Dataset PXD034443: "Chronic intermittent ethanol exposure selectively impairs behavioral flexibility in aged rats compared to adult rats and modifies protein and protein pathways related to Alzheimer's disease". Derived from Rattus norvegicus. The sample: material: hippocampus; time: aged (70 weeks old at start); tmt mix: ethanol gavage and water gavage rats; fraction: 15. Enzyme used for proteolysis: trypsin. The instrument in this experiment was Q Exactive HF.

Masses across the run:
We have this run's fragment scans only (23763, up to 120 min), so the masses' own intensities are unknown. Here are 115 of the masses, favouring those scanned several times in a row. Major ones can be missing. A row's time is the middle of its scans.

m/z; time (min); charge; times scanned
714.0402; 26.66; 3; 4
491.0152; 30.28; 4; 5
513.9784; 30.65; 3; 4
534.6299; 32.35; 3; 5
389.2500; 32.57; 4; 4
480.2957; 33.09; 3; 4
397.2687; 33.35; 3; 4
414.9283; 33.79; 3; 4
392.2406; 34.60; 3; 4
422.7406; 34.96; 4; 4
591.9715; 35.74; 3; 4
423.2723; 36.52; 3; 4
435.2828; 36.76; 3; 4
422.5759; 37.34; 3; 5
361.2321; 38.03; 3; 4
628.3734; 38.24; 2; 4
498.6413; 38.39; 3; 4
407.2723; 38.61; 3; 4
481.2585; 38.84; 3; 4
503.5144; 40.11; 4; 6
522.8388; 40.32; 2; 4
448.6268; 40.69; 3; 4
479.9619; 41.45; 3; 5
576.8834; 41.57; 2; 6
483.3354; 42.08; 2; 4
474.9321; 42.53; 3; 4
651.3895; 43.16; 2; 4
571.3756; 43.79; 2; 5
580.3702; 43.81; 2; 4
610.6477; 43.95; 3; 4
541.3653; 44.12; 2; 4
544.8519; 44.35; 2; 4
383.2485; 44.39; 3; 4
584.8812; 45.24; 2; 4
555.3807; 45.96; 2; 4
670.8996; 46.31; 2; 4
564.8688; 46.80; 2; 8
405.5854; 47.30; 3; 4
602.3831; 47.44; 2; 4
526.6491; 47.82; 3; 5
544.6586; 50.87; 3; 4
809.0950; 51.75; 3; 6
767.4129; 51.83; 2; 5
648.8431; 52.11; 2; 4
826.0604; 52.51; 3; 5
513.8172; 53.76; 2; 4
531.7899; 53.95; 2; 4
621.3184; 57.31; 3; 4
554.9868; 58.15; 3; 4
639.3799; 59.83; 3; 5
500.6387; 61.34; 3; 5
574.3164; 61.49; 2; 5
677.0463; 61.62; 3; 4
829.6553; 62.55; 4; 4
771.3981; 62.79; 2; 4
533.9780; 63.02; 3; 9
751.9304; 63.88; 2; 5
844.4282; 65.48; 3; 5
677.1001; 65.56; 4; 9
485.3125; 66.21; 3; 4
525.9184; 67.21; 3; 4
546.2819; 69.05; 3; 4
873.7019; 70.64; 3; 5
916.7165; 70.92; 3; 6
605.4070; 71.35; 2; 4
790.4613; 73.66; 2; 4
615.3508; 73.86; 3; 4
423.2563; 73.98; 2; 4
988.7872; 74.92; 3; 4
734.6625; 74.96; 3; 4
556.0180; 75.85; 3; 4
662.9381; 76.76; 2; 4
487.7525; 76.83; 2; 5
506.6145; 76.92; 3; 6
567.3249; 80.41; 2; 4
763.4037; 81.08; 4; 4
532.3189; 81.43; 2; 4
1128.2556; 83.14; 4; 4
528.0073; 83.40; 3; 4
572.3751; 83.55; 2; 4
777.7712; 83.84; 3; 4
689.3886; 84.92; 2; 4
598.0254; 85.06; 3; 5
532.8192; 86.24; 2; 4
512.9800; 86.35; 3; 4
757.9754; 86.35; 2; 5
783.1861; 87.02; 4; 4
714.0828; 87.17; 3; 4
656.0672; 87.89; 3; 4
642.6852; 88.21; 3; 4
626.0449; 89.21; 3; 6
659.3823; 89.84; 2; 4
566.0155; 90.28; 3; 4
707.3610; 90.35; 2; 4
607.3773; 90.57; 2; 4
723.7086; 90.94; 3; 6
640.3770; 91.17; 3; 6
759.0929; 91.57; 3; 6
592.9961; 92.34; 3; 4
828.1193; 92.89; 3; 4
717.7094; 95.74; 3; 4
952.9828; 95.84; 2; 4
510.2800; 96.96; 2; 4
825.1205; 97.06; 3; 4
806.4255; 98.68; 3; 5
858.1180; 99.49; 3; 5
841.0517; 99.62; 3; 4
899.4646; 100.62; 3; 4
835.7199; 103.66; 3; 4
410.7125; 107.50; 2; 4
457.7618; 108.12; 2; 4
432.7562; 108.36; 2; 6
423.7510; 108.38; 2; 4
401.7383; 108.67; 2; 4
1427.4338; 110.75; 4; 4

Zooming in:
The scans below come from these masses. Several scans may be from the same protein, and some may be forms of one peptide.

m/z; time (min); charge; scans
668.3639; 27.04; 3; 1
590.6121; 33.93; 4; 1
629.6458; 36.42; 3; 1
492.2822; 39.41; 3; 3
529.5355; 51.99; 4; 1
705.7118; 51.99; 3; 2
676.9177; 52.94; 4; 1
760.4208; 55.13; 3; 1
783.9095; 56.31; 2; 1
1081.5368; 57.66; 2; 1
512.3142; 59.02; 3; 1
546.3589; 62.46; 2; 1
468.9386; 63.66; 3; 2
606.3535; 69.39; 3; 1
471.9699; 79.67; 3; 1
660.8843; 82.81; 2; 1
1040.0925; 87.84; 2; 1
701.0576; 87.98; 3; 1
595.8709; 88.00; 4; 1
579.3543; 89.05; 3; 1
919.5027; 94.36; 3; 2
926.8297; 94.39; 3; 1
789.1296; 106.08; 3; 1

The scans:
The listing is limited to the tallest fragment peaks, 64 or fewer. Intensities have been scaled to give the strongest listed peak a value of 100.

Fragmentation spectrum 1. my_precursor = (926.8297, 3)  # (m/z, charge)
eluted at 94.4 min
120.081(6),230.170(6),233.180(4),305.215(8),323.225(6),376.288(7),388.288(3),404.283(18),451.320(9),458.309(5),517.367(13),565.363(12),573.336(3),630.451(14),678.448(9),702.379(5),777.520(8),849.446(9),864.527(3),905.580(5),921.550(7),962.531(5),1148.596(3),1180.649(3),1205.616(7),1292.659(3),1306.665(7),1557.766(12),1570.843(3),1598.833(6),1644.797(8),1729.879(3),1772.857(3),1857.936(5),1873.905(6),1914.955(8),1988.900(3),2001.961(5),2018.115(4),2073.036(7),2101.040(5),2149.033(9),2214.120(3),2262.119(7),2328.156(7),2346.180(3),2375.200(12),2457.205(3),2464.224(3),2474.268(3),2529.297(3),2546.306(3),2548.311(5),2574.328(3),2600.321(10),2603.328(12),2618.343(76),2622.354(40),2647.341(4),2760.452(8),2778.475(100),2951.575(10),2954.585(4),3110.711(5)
Fragment ions: [(451.32, "y1"), (565.36, "y2"), (678.45, "y3"), (864.53, "y4"), (921.55, "y5"), (1180.65, "y7"), (1557.77, "y10"), (1644.80, "y11"), (1772.86, "y12"), (1873.91, "y13"), (2001.96, "y14"), (2149.03, "y15"), (2262.12, "y16"), (2375.20, "y17"), (404.28, "b1"), (517.37, "b2"), (630.45, "b3"), (777.52, "b4"), (905.58, "b5"), (1598.83, "b11"), (1729.88, "b12"), (1857.94, "b13"), (1914.96, "b14"), (2101.04, "b15"), (2214.12, "b16"), (2328.16, "b17"), (1292.66, "y8-NH3"), (376.29, "a1"), (1570.84, "a11"), (2073.04, "a15"), (2778.48, "p"), (120.08, "Imm-F"), (305.22, "intact tag")]
Possible identities:
1) (+304.21)-VLLFQTQSPEEMQGWINK(+304.21) plus a sodium ion in place of a proton (+21.982 Da), site not determined	very likely

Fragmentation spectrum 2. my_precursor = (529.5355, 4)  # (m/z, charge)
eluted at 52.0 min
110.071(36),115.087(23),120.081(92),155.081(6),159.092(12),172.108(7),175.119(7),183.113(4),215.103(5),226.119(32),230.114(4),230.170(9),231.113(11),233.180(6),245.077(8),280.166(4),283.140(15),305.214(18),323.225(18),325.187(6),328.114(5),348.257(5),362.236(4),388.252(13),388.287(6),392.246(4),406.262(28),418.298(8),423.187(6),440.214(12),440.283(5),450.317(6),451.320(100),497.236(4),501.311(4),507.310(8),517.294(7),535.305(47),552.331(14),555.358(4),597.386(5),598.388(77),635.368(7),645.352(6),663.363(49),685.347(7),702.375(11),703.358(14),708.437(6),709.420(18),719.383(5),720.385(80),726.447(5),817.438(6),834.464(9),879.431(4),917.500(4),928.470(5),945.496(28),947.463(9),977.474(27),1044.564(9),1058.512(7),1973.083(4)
Fragment ions: [(451.32, "y1"), (598.39, "y2"), (726.45, "y3"), (406.26, "b1"), (535.31, "b2"), (663.36, "b3"), (720.39, "b4"), (817.44, "b5"), (945.50, "b6"), (1044.56, "b7"), (708.44, "y3-H2O"), (709.42, "y3-NH3"), (517.29, "b2-H2O"), (645.35, "b3-H2O"), (702.38, "b4-H2O"), (703.36, "b4-NH3"), (928.47, "b6-NH3"), (507.31, "a2"), (635.37, "a3"), (917.50, "a6"), (155.08, "internal-GP"), (215.10, "internal-VD"), (226.12, "internal-PQ"), (230.11, "internal-TQ"), (245.08, "internal-DE"), (283.14, "internal-QGP"), (325.19, "internal-PQV"), (440.21, "internal-PQVD"), (120.08, "Imm-F"), (305.21, "intact tag")]
Possible identities:
1) (+304.21)-TEQGPQVDETQFK(+304.21)	near certain

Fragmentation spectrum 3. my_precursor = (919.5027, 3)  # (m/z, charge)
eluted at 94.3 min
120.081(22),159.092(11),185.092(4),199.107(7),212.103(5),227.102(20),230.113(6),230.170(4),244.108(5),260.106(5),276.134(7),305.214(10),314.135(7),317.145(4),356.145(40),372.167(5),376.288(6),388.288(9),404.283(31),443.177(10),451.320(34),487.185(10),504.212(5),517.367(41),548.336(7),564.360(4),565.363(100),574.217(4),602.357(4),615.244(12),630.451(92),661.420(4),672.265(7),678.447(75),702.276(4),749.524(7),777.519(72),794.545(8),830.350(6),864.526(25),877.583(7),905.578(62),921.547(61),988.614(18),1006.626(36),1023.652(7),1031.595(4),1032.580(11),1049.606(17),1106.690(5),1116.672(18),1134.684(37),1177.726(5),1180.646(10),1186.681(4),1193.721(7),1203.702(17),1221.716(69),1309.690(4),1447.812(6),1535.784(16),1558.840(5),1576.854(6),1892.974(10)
Relative to scan 1, the neutral mass is about 21.98 Da lighter. The peaks in common include that scan's b4, b5, y1, y2, y3, y4, y5 and y7. Moved by the same mass: that scan's b11 to 1576.85, b14 to 1892.97, y10 to 1535.78.
Fragment ions: [(451.32, "y1"), (565.36, "y2"), (678.45, "y3"), (864.53, "y4"), (921.55, "y5"), (1049.61, "y6"), (1180.65, "y7"), (1309.69, "y8"), (1535.78, "y10"), (404.28, "b1"), (517.37, "b2"), (630.45, "b3"), (777.52, "b4"), (905.58, "b5"), (1006.63, "b6"), (1134.68, "b7"), (1221.72, "b8"), (1447.81, "b10"), (1576.85, "b11"), (1892.97, "b14"), (548.34, "y2-NH3"), (661.42, "y3-NH3"), (1032.58, "y6-NH3"), (988.61, "b6-H2O"), (1116.67, "b7-H2O"), (1203.70, "b8-H2O"), (1558.84, "b11-H2O"), (376.29, "a1"), (749.52, "a4"), (877.58, "a5"), (1106.69, "a7"), (1193.72, "a8"), (185.09, "internal-SP"), (199.11, "internal-PE-CO"), (212.10, "internal-QT-H2O"), (227.10, "internal-PE"), (230.11, "internal-QT"), (244.11, "internal-GW"), (260.11, "internal-MQ"), (276.13, "internal-FQ"), (314.14, "internal-SPE"), (317.15, "internal-TQS"), (356.15, "internal-PEE"), (372.17, "internal-QGW"), (443.18, "internal-SPEE"), (487.19, "internal-PEEM"), (615.24, "internal-PEEMQ"), (672.27, "internal-PEEMQG"), (120.08, "Imm-F"), (159.09, "Imm-W"), (305.21, "intact tag")]
Possible identities:
1) (+304.21)-VLLFQTQSPEEMQGWINK(+304.21)	near certain

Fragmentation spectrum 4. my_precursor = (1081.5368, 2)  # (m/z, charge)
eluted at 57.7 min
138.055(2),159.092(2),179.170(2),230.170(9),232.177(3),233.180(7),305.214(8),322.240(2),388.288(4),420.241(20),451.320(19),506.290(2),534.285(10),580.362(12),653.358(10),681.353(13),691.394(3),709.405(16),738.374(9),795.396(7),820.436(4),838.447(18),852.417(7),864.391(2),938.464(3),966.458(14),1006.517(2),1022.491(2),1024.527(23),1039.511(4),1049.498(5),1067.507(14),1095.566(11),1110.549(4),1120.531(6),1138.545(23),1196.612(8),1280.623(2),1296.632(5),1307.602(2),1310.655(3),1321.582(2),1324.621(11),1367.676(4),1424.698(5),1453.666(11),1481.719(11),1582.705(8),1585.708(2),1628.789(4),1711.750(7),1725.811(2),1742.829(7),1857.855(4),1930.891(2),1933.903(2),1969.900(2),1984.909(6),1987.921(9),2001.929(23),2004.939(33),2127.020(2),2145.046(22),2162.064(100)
Fragment ions: [(451.32, "y1"), (580.36, "y2"), (709.41, "y3"), (838.45, "y4"), (1024.53, "y5"), (1095.57, "y6"), (1196.61, "y7"), (1310.66, "y8"), (1367.68, "y9"), (1424.70, "y10"), (1481.72, "y11"), (1628.79, "y12"), (1742.83, "y13"), (420.24, "b1"), (534.29, "b2"), (681.35, "b3"), (738.37, "b4"), (795.40, "b5"), (852.42, "b6"), (966.46, "b7"), (1067.51, "b8"), (1138.55, "b9"), (1324.62, "b10"), (1453.67, "b11"), (1582.71, "b12"), (1711.75, "b13"), (691.39, "y3-H2O"), (820.44, "y4-H2O"), (1006.52, "y5-H2O"), (1725.81, "y13-NH3"), (1049.50, "b8-H2O"), (1120.53, "b9-H2O"), (1307.60, "b10-NH3"), (506.29, "a2"), (653.36, "a3"), (938.46, "a7"), (1039.51, "a8"), (1110.55, "a9"), (1296.63, "a10"), (2162.06, "p"), (159.09, "Imm-W"), (305.21, "intact tag")]
Possible identities:
1) (+304.21)-DNFGGGNTAWEEEK(+304.21)	near certain

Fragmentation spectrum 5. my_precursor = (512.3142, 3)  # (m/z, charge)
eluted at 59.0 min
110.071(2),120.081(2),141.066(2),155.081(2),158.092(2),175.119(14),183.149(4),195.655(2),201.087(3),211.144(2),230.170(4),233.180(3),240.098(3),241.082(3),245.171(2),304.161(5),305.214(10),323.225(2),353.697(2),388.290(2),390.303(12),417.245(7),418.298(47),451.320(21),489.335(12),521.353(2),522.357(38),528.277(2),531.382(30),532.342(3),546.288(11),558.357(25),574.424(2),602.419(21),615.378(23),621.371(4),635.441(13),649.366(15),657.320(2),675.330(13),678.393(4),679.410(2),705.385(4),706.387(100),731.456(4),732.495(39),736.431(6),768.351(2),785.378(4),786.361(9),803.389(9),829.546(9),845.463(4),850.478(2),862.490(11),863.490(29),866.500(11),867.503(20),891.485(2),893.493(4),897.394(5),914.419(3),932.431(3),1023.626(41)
Fragment ions: [(451.32, "y1"), (522.36, "y2"), (635.44, "y3"), (732.50, "y4"), (829.55, "y5"), (418.30, "b1"), (489.34, "b2"), (649.37, "b3"), (706.39, "b4"), (390.30, "a1"), (621.37, "a3"), (678.39, "a4"), (155.08, "internal-GP"), (183.15, "internal-PL-CO"), (211.14, "internal-PL"), (305.21, "intact tag")]
Possible identities:
1) (+304.21)-IAC(+57.02)GPPLAK(+304.21)	near certain

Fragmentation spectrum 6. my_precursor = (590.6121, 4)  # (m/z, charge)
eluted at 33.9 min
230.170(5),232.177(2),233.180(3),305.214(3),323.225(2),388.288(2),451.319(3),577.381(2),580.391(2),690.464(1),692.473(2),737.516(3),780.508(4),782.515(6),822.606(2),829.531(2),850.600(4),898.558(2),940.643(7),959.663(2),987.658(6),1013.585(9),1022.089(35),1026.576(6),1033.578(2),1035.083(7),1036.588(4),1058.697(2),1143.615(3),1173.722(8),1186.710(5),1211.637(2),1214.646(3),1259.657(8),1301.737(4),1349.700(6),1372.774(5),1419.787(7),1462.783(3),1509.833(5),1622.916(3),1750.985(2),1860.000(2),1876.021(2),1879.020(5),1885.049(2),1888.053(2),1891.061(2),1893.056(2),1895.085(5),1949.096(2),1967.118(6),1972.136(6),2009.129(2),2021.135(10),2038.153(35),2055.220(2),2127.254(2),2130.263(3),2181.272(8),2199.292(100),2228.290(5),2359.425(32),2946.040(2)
Fragment ions: [(451.32, "y1"), (940.64, "y3"), (1186.71, "y5"), (1301.74, "y6"), (1372.77, "y7"), (1509.83, "y8"), (1622.92, "y9"), (737.52, "b1"), (850.60, "b2"), (987.66, "b3"), (1058.70, "b4"), (1173.72, "b5"), (1419.79, "b7"), (822.61, "a2"), (959.66, "a3"), (2359.43, "p"), (305.21, "intact tag")]
Possible identities:
1) (+304.21)-K(+304.21)IHADMDGK(+304.21)K(+304.21)	near certain

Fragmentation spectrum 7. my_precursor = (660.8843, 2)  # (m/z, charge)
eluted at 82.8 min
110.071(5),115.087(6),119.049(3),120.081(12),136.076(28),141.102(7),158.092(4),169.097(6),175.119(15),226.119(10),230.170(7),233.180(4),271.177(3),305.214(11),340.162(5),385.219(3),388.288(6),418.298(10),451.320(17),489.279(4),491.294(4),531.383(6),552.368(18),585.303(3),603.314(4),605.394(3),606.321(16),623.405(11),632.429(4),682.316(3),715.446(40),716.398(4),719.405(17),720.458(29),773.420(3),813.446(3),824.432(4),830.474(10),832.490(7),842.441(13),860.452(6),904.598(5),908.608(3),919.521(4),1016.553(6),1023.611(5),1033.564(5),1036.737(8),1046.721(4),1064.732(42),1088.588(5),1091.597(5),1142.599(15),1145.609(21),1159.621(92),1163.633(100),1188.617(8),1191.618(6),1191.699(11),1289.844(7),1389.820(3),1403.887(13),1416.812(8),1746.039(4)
Fragment ions: [(175.12, "y1"), (489.28, "y4"), (715.45, "y6"), (830.47, "y7"), (491.29, "b1"), (606.32, "b2"), (719.41, "b3"), (832.49, "b4"), (919.52, "b5"), (1033.56, "b6"), (158.09, "y1-NH3"), (271.18, "y2-NH3"), (385.22, "y3-NH3"), (813.45, "y7-NH3"), (305.21, "intact tag")]
Possible identities:
1) (+304.21)-WDLISNLR	near certain

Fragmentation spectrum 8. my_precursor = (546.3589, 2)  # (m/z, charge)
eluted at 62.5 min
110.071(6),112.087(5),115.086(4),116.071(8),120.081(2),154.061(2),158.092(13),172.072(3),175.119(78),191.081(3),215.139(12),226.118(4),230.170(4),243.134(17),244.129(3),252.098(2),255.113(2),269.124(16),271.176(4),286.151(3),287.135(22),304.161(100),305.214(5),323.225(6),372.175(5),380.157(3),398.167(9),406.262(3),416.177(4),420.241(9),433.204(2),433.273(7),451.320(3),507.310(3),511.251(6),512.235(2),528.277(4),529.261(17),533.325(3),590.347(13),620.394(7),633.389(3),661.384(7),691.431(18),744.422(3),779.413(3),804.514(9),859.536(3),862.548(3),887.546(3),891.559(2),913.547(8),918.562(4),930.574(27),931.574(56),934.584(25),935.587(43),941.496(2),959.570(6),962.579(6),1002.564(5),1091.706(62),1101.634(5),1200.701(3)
Fragment ions: [(175.12, "y1"), (406.26, "b1"), (507.31, "b2"), (620.39, "b3"), (691.43, "b4"), (804.51, "b5"), (158.09, "y1-NH3"), (271.18, "y2-NH3"), (1091.71, "p"), (112.09, "Imm-R-NH3"), (305.21, "intact tag")]
Possible identities:
1) (+304.21)-TTLALLR	near certain

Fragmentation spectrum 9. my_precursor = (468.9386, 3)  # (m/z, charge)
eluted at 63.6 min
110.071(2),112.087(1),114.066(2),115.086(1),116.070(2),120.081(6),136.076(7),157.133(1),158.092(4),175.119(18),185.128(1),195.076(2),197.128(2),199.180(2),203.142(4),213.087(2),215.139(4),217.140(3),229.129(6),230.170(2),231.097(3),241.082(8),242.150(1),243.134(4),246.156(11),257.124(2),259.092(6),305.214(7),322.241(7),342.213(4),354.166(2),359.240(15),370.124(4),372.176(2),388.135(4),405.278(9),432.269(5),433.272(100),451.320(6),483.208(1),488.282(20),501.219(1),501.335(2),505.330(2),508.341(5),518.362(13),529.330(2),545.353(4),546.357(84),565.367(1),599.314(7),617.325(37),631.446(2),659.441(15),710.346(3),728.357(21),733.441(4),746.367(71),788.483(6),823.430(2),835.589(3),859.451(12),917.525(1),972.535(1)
Fragment ions: [(175.12, "y1"), (246.16, "y2"), (359.24, "y3"), (488.28, "y4"), (617.33, "y5"), (746.37, "y6"), (859.45, "y7"), (972.54, "y8"), (433.27, "b1"), (546.36, "b2"), (659.44, "b3"), (788.48, "b4"), (917.53, "b5"), (158.09, "y1-NH3"), (229.13, "y2-NH3"), (342.21, "y3-NH3"), (599.31, "y5-H2O"), (728.36, "y6-H2O"), (529.33, "b2-NH3"), (405.28, "a1"), (518.36, "a2"), (631.45, "a3"), (157.13, "internal-LA-CO"), (185.13, "internal-LA"), (215.14, "internal-LE-CO"), (231.10, "internal-EE-CO"), (241.08, "internal-EE-H2O"), (243.13, "internal-LE"), (259.09, "internal-EE"), (354.17, "internal-LEE-H2O"), (370.12, "internal-EEE-H2O"), (372.18, "internal-LEE"), (388.14, "internal-EEE"), (501.22, "internal-LEEE"), (112.09, "Imm-R-NH3"), (305.21, "intact tag")]
Possible identities:
1) (+304.21)-QLLEEELAR	near certain

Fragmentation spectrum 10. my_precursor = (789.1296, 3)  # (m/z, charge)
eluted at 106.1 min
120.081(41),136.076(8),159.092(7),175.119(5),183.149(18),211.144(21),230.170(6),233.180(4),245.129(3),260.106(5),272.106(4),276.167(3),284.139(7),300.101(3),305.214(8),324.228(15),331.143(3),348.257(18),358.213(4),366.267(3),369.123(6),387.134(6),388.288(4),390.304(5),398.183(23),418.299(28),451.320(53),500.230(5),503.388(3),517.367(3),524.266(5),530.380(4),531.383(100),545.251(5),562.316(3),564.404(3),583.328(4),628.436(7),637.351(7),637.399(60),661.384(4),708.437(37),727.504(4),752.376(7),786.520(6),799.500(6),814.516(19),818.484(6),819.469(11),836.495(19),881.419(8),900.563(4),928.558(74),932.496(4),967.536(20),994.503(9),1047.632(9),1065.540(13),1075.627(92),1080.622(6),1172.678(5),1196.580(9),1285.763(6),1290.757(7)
Fragment ions: [(451.32, "y1"), (637.40, "y2"), (708.44, "y3"), (836.50, "y4"), (967.54, "y5"), (1080.62, "y6"), (1290.76, "y8"), (418.30, "b1"), (531.38, "b2"), (628.44, "b3"), (814.52, "b4"), (928.56, "b5"), (1075.63, "b6"), (1172.68, "b7"), (1285.76, "b8"), (818.48, "y4-H2O"), (819.47, "y4-NH3"), (390.30, "a1"), (503.39, "a2"), (786.52, "a4"), (900.56, "a5"), (1047.63, "a6"), (183.15, "internal-IP-CO"), (211.14, "internal-IP"), (245.13, "internal-FP"), (260.11, "internal-MQ"), (284.14, "internal-PW"), (324.23, "internal-PLL"), (331.14, "internal-MQA"), (358.21, "internal-FPL"), (398.18, "internal-PWN"), (545.25, "internal-PWNF"), (583.33, "internal-PLLMQ"), (120.08, "Imm-F"), (159.09, "Imm-W"), (305.21, "intact tag")]
Possible identities:
1) (+304.21)-IIPWNFPLLMQAWK(+304.21)	near certain

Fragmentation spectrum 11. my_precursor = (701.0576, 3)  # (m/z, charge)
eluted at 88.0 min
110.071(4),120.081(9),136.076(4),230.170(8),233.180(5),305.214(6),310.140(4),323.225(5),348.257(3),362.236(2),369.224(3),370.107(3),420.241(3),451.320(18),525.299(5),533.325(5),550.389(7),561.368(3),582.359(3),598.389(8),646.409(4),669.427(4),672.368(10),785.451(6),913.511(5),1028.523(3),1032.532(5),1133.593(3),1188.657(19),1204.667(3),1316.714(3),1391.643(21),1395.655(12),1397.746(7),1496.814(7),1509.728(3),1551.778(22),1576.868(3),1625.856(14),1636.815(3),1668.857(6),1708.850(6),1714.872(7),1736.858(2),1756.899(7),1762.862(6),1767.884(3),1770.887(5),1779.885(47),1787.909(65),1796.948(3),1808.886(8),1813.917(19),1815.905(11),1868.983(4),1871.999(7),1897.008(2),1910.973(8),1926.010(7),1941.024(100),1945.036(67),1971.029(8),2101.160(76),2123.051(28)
Fragment ions: none made
Possible identities: none found

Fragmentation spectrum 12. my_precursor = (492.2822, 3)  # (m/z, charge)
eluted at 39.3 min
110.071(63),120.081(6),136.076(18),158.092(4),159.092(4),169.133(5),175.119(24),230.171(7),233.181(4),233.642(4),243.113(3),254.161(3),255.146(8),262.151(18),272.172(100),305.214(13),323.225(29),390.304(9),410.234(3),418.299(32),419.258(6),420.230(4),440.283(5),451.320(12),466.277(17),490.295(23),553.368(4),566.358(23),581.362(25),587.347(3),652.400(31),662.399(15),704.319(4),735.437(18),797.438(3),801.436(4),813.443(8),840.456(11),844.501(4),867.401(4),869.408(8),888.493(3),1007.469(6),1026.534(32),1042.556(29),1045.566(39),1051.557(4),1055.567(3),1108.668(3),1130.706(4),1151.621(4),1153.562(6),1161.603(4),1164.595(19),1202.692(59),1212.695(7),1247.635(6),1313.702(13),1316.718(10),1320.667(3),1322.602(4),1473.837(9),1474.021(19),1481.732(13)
Fragment ions: [(175.12, "y1"), (272.17, "y2"), (466.28, "y4"), (233.64, "y4++"), (662.40, "y6"), (888.49, "y8"), (419.26, "b1"), (490.30, "b2"), (587.35, "b3"), (813.44, "b5"), (158.09, "y1-NH3"), (254.16, "y2-H2O"), (255.15, "y2-NH3"), (305.21, "intact tag")]
Possible identities:
1) (+304.21)-NAPPEPVPPPR	near certain

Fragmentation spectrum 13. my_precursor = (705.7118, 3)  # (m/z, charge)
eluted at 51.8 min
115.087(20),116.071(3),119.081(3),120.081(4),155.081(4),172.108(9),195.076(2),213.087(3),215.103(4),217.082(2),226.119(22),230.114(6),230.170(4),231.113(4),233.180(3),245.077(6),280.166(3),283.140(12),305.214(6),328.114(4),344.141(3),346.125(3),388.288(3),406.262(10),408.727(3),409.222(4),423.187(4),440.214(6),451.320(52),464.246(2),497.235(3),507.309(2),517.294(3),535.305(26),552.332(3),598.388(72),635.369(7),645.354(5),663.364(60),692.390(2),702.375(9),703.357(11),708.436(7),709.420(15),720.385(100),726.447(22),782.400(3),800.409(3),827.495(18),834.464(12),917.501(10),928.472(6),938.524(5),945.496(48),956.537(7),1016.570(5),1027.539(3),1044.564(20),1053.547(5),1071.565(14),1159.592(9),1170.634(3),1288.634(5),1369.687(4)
The same neutral mass as scan 2, at another charge and at about the same time. The peaks in common include that scan's b2, b3, b4, b6, b7, y1, y2 and y3.
Fragment ions: [(451.32, "y1"), (598.39, "y2"), (726.45, "y3"), (827.50, "y4"), (956.54, "y5"), (1071.57, "y6"), (1170.63, "y7"), (406.26, "b1"), (535.31, "b2"), (663.36, "b3"), (720.39, "b4"), (945.50, "b6"), (1044.56, "b7"), (1159.59, "b8"), (1288.63, "b9"), (708.44, "y3-H2O"), (709.42, "y3-NH3"), (938.52, "y5-H2O"), (1053.55, "y6-H2O"), (782.40, "y11-NH3++"), (517.29, "b2-H2O"), (645.35, "b3-H2O"), (702.38, "b4-H2O"), (703.36, "b4-NH3"), (800.41, "b5-NH3"), (928.47, "b6-NH3"), (1027.54, "b7-NH3"), (507.31, "a2"), (635.37, "a3"), (692.39, "a4"), (917.50, "a6"), (1016.57, "a7"), (155.08, "internal-GP"), (215.10, "internal-VD"), (217.08, "internal-DE-CO"), (226.12, "internal-PQ"), (230.11, "internal-TQ"), (245.08, "internal-DE"), (283.14, "internal-QGP"), (328.11, "internal-DET-H2O"), (346.13, "internal-DET"), (440.21, "internal-PQVD"), (120.08, "Imm-F"), (305.21, "intact tag")]
Possible identities:
1) (+304.21)-TEQGPQVDETQFK(+304.21)	near certain

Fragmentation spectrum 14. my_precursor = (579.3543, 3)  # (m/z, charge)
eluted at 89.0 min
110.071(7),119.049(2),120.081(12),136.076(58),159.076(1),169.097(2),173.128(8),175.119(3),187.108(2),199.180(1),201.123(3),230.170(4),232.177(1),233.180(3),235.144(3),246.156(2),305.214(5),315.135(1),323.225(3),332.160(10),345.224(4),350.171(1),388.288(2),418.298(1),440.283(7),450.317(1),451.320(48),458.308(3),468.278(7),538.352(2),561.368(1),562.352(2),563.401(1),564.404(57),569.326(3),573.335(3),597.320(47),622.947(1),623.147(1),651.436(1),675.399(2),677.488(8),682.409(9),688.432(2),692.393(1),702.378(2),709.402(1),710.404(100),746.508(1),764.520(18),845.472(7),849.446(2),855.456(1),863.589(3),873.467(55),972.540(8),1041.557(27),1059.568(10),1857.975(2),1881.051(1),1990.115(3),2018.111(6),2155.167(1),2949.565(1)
Fragment ions: [(451.32, "y1"), (564.40, "y2"), (677.49, "y3"), (764.52, "y4"), (863.59, "y5"), (468.28, "b1"), (597.32, "b2"), (710.40, "b3"), (873.47, "b4"), (972.54, "b5"), (1059.57, "b6"), (746.51, "y4-H2O"), (561.37, "y7-H2O++"), (692.39, "b3-H2O"), (855.46, "b4-H2O"), (1041.56, "b6-H2O"), (440.28, "a1"), (569.33, "a2"), (682.41, "a3"), (845.47, "a4"), (169.10, "internal-VS-H2O"), (173.13, "internal-SI-CO"), (187.11, "internal-VS"), (201.12, "internal-SI"), (332.16, "internal-YVS-H2O"), (350.17, "internal-YVS"), (136.08, "Imm-Y"), (305.21, "intact tag")]
Possible identities:
1) (+304.21)-YEIYVSILK(+304.21)	near certain

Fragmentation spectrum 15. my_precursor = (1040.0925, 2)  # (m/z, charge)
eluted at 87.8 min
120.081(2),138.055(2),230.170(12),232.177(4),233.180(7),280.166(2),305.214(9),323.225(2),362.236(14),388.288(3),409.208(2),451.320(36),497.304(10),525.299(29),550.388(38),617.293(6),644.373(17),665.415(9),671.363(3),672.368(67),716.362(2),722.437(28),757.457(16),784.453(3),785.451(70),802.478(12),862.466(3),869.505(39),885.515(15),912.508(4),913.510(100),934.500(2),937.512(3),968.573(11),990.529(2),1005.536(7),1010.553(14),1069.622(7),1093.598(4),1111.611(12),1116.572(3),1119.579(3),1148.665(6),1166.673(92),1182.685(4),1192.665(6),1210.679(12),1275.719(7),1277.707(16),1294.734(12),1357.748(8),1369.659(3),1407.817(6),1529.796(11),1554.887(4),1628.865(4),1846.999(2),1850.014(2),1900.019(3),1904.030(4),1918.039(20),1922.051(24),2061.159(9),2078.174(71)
Fragment ions: [(451.32, "y1"), (550.39, "y2"), (665.42, "y3"), (722.44, "y4"), (869.51, "y5"), (968.57, "y6"), (1069.62, "y7"), (1166.67, "y8"), (1294.73, "y9"), (1407.82, "y10"), (1554.89, "y11"), (362.24, "b1"), (525.30, "b2"), (672.37, "b3"), (785.45, "b4"), (913.51, "b5"), (1111.61, "b7"), (1210.68, "b8"), (1357.75, "b9"), (1529.80, "b11"), (1628.87, "b12"), (1148.67, "y8-H2O"), (1277.71, "y9-NH3"), (1093.60, "b7-H2O"), (1192.67, "b8-H2O"), (497.30, "a2"), (644.37, "a3"), (757.46, "a4"), (885.52, "a5"), (1182.69, "a8"), (617.29, "internal-PTVFGD"), (120.08, "Imm-F"), (305.21, "intact tag")]
Possible identities:
1) (+304.21)-GYFIQPTVFGDVK(+304.21)	near certain

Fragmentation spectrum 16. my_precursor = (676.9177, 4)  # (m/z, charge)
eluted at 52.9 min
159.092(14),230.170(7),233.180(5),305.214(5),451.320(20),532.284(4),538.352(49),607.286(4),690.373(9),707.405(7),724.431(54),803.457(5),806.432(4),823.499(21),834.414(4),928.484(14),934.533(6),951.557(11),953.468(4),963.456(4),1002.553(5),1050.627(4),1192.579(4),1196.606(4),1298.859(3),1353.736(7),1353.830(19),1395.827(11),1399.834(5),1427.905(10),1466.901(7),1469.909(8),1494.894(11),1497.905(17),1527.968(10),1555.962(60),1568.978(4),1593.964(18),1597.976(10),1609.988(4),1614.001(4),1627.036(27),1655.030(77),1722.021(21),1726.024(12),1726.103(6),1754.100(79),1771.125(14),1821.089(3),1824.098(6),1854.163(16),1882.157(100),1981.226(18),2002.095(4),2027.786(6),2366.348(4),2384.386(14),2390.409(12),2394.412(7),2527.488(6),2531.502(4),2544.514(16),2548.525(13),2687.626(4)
Fragment ions: [(451.32, "y1"), (538.35, "y2"), (724.43, "y3"), (823.50, "y4"), (951.56, "y5"), (1050.63, "y6"), (1298.86, "b3"), (1427.91, "b4"), (1555.96, "b5"), (1655.03, "b6"), (1754.10, "b7"), (1882.16, "b8"), (1981.23, "b9"), (707.41, "y3-NH3"), (934.53, "y5-NH3"), (1527.97, "a5"), (1627.04, "a6"), (1726.10, "a7"), (1854.16, "a8"), (159.09, "Imm-W"), (305.21, "intact tag")]
Possible identities:
1) (+304.21)-K(+304.21)K(+304.21)EEQVVQVWSK(+304.21)	near certain

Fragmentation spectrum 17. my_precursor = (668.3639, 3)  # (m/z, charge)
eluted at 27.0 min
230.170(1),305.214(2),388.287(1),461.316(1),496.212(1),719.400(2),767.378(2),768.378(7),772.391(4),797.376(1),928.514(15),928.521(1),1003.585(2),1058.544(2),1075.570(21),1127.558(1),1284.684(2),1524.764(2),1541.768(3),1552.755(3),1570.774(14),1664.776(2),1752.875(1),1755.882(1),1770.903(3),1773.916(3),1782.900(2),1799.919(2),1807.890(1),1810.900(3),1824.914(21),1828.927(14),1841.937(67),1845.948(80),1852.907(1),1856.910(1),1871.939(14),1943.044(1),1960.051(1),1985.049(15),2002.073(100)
Fragment ions: none made
Possible identities: unidentified

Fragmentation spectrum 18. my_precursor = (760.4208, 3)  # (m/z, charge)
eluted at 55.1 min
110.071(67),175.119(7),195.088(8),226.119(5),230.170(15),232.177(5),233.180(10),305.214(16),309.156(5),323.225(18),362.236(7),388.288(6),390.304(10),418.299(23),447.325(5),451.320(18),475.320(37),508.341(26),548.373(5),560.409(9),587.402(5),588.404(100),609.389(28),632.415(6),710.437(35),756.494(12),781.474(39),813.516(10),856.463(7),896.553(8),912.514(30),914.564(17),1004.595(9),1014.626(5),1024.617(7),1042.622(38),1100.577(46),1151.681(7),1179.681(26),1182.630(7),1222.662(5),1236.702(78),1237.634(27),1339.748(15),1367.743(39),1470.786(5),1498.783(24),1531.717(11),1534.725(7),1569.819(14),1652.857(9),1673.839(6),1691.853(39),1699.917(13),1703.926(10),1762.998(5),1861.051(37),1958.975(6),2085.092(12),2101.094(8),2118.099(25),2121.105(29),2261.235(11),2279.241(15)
Fragment ions: [(451.32, "y1"), (508.34, "y2"), (609.39, "y3"), (710.44, "y4"), (781.47, "y5"), (912.51, "y6"), (1100.58, "y8"), (1237.63, "y9"), (1691.85, "y14"), (362.24, "b1"), (475.32, "b2"), (588.40, "b3"), (756.49, "b5"), (813.52, "b6"), (914.56, "b7"), (1042.62, "b8"), (1179.68, "b9"), (1236.70, "b10"), (1367.74, "b11"), (1498.78, "b12"), (1569.82, "b13"), (1673.84, "y14-H2O"), (896.55, "b7-H2O"), (1024.62, "b8-H2O"), (1652.86, "b14-H2O"), (447.33, "a2"), (560.41, "a3"), (1014.63, "a8"), (1151.68, "a9"), (1339.75, "a11"), (1470.79, "a12"), (2279.24, "p"), (195.09, "internal-HG"), (226.12, "internal-PAG"), (110.07, "Imm-H"), (305.21, "intact tag")]
Possible identities:
1) (+304.21)-GLIPAGTQHGMMATTGK(+304.21)	near certain

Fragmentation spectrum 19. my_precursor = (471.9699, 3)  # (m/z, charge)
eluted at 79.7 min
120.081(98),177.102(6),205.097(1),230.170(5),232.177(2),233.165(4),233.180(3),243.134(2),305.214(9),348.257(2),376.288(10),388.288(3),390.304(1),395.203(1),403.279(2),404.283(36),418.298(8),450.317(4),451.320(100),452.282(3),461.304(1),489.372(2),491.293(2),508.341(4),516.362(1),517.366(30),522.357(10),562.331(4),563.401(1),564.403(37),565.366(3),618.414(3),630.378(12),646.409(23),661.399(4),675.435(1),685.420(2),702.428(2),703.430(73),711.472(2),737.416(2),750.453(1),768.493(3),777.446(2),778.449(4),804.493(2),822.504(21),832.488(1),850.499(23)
Fragment ions: [(451.32, "y1"), (564.40, "y2"), (711.47, "y3"), (768.49, "y4"), (404.28, "b1"), (517.37, "b2"), (646.41, "b3"), (703.43, "b4"), (850.50, "b5"), (685.42, "b4-H2O"), (832.49, "b5-H2O"), (376.29, "a1"), (489.37, "a2"), (618.41, "a3"), (675.44, "a4"), (822.50, "a5"), (177.10, "internal-GF-CO"), (205.10, "internal-GF"), (243.13, "internal-LE"), (120.08, "Imm-F"), (305.21, "intact tag")]
Possible identities:
1) (+304.21)-VLEGFIK(+304.21)	near certain

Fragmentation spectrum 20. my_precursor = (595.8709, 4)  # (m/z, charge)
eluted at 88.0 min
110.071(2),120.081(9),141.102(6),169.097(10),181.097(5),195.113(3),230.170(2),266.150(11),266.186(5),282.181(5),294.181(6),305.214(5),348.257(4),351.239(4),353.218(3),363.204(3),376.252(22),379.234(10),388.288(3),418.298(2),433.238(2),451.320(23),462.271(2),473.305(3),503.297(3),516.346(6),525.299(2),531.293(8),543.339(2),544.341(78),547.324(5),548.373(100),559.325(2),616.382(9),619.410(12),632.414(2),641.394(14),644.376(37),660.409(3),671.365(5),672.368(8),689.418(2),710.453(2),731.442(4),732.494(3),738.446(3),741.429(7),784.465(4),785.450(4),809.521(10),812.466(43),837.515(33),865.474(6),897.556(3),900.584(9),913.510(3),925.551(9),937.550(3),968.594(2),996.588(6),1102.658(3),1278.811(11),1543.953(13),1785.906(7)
Fragment ions: [(451.32, "y1"), (548.37, "y2"), (619.41, "y3"), (732.49, "y4"), (900.58, "y6"), (1278.81, "y10"), (1543.95, "y13"), (376.25, "b1"), (473.31, "b2"), (544.34, "b3"), (641.39, "b4"), (738.45, "b5"), (837.52, "b6"), (1102.66, "b9"), (348.26, "a1"), (516.35, "a3"), (710.45, "a5"), (809.52, "a6"), (141.10, "internal-PA-CO"), (169.10, "internal-PA"), (195.11, "internal-PP"), (266.15, "internal-PAP"), (282.18, "internal-PAL"), (294.18, "internal-PPV"), (353.22, "internal-ALPA"), (363.20, "internal-PAPP"), (379.23, "internal-PPAL"), (462.27, "internal-PAPPV"), (531.29, "internal-PPAPPA"), (547.32, "internal-PAPPAL"), (559.33, "internal-PAPPVP"), (305.21, "intact tag")]
Possible identities:
1) (+304.21)-APAPPVPPAPPALPALAPK(+304.21)	near certain

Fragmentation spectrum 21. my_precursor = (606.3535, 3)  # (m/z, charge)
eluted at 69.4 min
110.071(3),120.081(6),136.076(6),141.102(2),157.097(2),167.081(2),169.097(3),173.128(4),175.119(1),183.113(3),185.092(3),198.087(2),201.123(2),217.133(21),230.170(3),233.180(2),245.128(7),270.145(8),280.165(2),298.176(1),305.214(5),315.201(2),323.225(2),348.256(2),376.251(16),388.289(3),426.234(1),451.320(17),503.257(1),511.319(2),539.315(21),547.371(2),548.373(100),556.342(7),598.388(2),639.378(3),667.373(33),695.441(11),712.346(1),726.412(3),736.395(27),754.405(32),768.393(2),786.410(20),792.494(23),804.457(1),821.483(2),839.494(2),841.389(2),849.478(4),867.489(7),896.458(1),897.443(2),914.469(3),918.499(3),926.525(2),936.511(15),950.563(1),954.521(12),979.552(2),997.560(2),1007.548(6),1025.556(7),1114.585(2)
Fragment ions: [(451.32, "y1"), (548.37, "y2"), (695.44, "y3"), (792.49, "y4"), (950.56, "y6"), (376.25, "b1"), (539.32, "b2"), (667.37, "b3"), (754.41, "b4"), (867.49, "b5"), (954.52, "b6"), (1025.56, "b7"), (736.40, "b4-H2O"), (849.48, "b5-H2O"), (936.51, "b6-H2O"), (1007.55, "b7-H2O"), (348.26, "a1"), (511.32, "a2"), (639.38, "a3"), (726.41, "a4"), (839.49, "a5"), (926.53, "a6"), (997.56, "a7"), (141.10, "internal-AP-CO"), (169.10, "internal-AP"), (173.13, "internal-SL-CO"), (183.11, "internal-SL-H2O"), (201.12, "internal-SL"), (217.13, "internal-PF-CO"), (245.13, "internal-PF"), (120.08, "Imm-F"), (136.08, "Imm-Y"), (305.21, "intact tag")]
Possible identities:
1) (+304.21)-AYQSLSAPFPK(+304.21)	near certain

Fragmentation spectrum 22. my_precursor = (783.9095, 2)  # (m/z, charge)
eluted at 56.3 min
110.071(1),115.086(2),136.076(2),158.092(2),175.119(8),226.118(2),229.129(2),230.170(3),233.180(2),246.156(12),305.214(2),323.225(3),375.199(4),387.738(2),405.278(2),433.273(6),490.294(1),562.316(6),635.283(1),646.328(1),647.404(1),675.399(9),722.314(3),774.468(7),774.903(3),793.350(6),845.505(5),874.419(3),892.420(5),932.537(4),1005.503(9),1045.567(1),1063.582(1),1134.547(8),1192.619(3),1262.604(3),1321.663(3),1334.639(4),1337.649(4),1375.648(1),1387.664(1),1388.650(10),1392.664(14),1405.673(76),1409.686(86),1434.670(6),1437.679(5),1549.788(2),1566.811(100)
Fragment ions: [(175.12, "y1"), (246.16, "y2"), (375.20, "y3"), (635.28, "y5"), (722.31, "y6"), (793.35, "y7"), (892.42, "y8"), (1005.50, "y9"), (1134.55, "y10"), (433.27, "b1"), (562.32, "b2"), (675.40, "b3"), (774.47, "b4"), (845.51, "b5"), (932.54, "b6"), (1063.58, "b7"), (1192.62, "b8"), (1321.66, "b9"), (158.09, "y1-NH3"), (229.13, "y2-NH3"), (1045.57, "b7-H2O"), (405.28, "a1"), (647.40, "a3"), (774.90, "p-H2O++"), (1566.81, "p"), (305.21, "intact tag")]
Possible identities:
1) (+304.21)-QELVASMEEAR	near certain

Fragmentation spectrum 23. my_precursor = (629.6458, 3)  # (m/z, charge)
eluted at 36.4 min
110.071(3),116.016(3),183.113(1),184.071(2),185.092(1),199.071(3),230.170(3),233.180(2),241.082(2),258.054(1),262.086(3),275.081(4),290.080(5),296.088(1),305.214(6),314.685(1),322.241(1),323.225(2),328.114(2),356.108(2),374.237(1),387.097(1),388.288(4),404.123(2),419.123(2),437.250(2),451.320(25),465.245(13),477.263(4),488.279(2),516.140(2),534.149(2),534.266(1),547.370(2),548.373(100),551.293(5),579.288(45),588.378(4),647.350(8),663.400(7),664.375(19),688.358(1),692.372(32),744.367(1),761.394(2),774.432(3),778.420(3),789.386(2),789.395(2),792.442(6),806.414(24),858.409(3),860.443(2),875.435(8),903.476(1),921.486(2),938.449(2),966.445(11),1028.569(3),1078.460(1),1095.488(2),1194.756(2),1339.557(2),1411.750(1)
Fragment ions: [(451.32, "y1"), (548.37, "y2"), (663.40, "y3"), (792.44, "y4"), (921.49, "y5"), (465.25, "b1"), (579.29, "b2"), (692.37, "b3"), (806.41, "b4"), (966.45, "b5"), (1095.49, "b6"), (1339.56, "b8"), (774.43, "y4-H2O"), (903.48, "y5-H2O"), (789.39, "b4-NH3"), (1078.46, "b6-NH3"), (437.25, "a1"), (551.29, "a2"), (664.38, "a3"), (778.42, "a4"), (938.45, "a5"), (262.09, "internal-C(+57.02)E-CO"), (275.08, "internal-NC(+57.02)"), (290.08, "internal-C(+57.02)E"), (404.12, "internal-NC(+57.02)E"), (419.12, "internal-C(+57.02)EE"), (534.15, "internal-C(+57.02)EED"), (305.21, "intact tag")]
Possible identities:
1) (+304.21)-C(+57.02)NINC(+57.02)EEDPK(+304.21)	near certain

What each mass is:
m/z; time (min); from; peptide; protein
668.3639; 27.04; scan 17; no label; -
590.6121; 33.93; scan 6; (+304.21)-K(+304.21)IHADMDGK(+304.21)K(+304.21); Psd3
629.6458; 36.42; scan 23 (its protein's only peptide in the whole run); (+304.21)-C(+57.02)NINC(+57.02)EEDPK(+304.21); Naga (rests on one peptide)
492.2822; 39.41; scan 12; (+304.21)-NAPPEPVPPPR; Vgf
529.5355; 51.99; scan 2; (+304.21)-TEQGPQVDETQFK(+304.21); Aldh2
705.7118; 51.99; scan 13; (+304.21)-TEQGPQVDETQFK(+304.21); Aldh2
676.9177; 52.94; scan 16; (+304.21)-K(+304.21)K(+304.21)EEQVVQVWSK(+304.21); Prrc2c
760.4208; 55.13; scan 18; (+304.21)-GLIPAGTQHGMMATTGK(+304.21); Prrc2c
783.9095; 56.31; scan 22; (+304.21)-QELVASMEEAR; Plec
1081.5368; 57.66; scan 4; (+304.21)-DNFGGGNTAWEEEK(+304.21); Creld1
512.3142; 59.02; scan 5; (+304.21)-IAC(+57.02)GPPLAK(+304.21); Prrc2c
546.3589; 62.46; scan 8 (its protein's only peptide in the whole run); (+304.21)-TTLALLR; Hivep2 (rests on one peptide)
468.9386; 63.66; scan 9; (+304.21)-QLLEEELAR; Plec
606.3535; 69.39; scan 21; (+304.21)-AYQSLSAPFPK(+304.21); Vgf
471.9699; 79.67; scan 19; (+304.21)-VLEGFIK(+304.21); Creld1
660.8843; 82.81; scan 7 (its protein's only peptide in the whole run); (+304.21)-WDLISNLR; Mboat2 (rests on one peptide)
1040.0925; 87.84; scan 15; (+304.21)-GYFIQPTVFGDVK(+304.21); Aldh2
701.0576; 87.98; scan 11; no label; -
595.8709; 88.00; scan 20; (+304.21)-APAPPVPPAPPALPALAPK(+304.21); Ehbp1
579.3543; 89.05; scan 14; (+304.21)-YEIYVSILK(+304.21); Psd3
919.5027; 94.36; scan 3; (+304.21)-VLLFQTQSPEEMQGWINK(+304.21); Psd3
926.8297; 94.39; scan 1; (+304.21)-VLLFQTQSPEEMQGWINK(+304.21) with a sodium ion in place of a proton (+21.982 Da); the site is not settled; Psd3
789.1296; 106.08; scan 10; (+304.21)-IIPWNFPLLMQAWK(+304.21); Aldh2

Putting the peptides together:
- Scans 1, 3, 6 and 14: 3 peptides of Pleckstrin and Sec7 domain containing 3 (Psd3, A0A8I5Y8H6). These scans cover residues 1043-1052, 1123-1140 and 1229-1237 of its 1296 residues.
- Scans 2, 10, 13 and 15: 3 peptides of Aldehyde dehydrogenase, mitochondrial (Aldh2, P11884). These scans cover residues 184-197, 358-370 and 397-409 of its 519 residues.
- Scans 4 and 19: 2 peptides of Protein disulfide isomerase Creld1 (Creld1, Q4V7F2). These scans cover residues 66-79 and 412-418 of its 420 residues.
- Scans 5, 16 and 18: 3 peptides of Proline-rich coiled-coil 2C (Prrc2c, A0ABK0LXS5). These scans cover residues 220-228, 1687-1698 and 2607-2623 of its 2864 residues.
- Scans 9 and 22: 2 peptides of Plectin (Plec, P30427). These scans cover residues 1870-1878 and 2686-2696 of its 4687 residues.
- Scans 12 and 21: 2 peptides of Neurosecretory protein VGF (Vgf, P20156). These scans cover residues 271-281 and 489-499 of its 617 residues.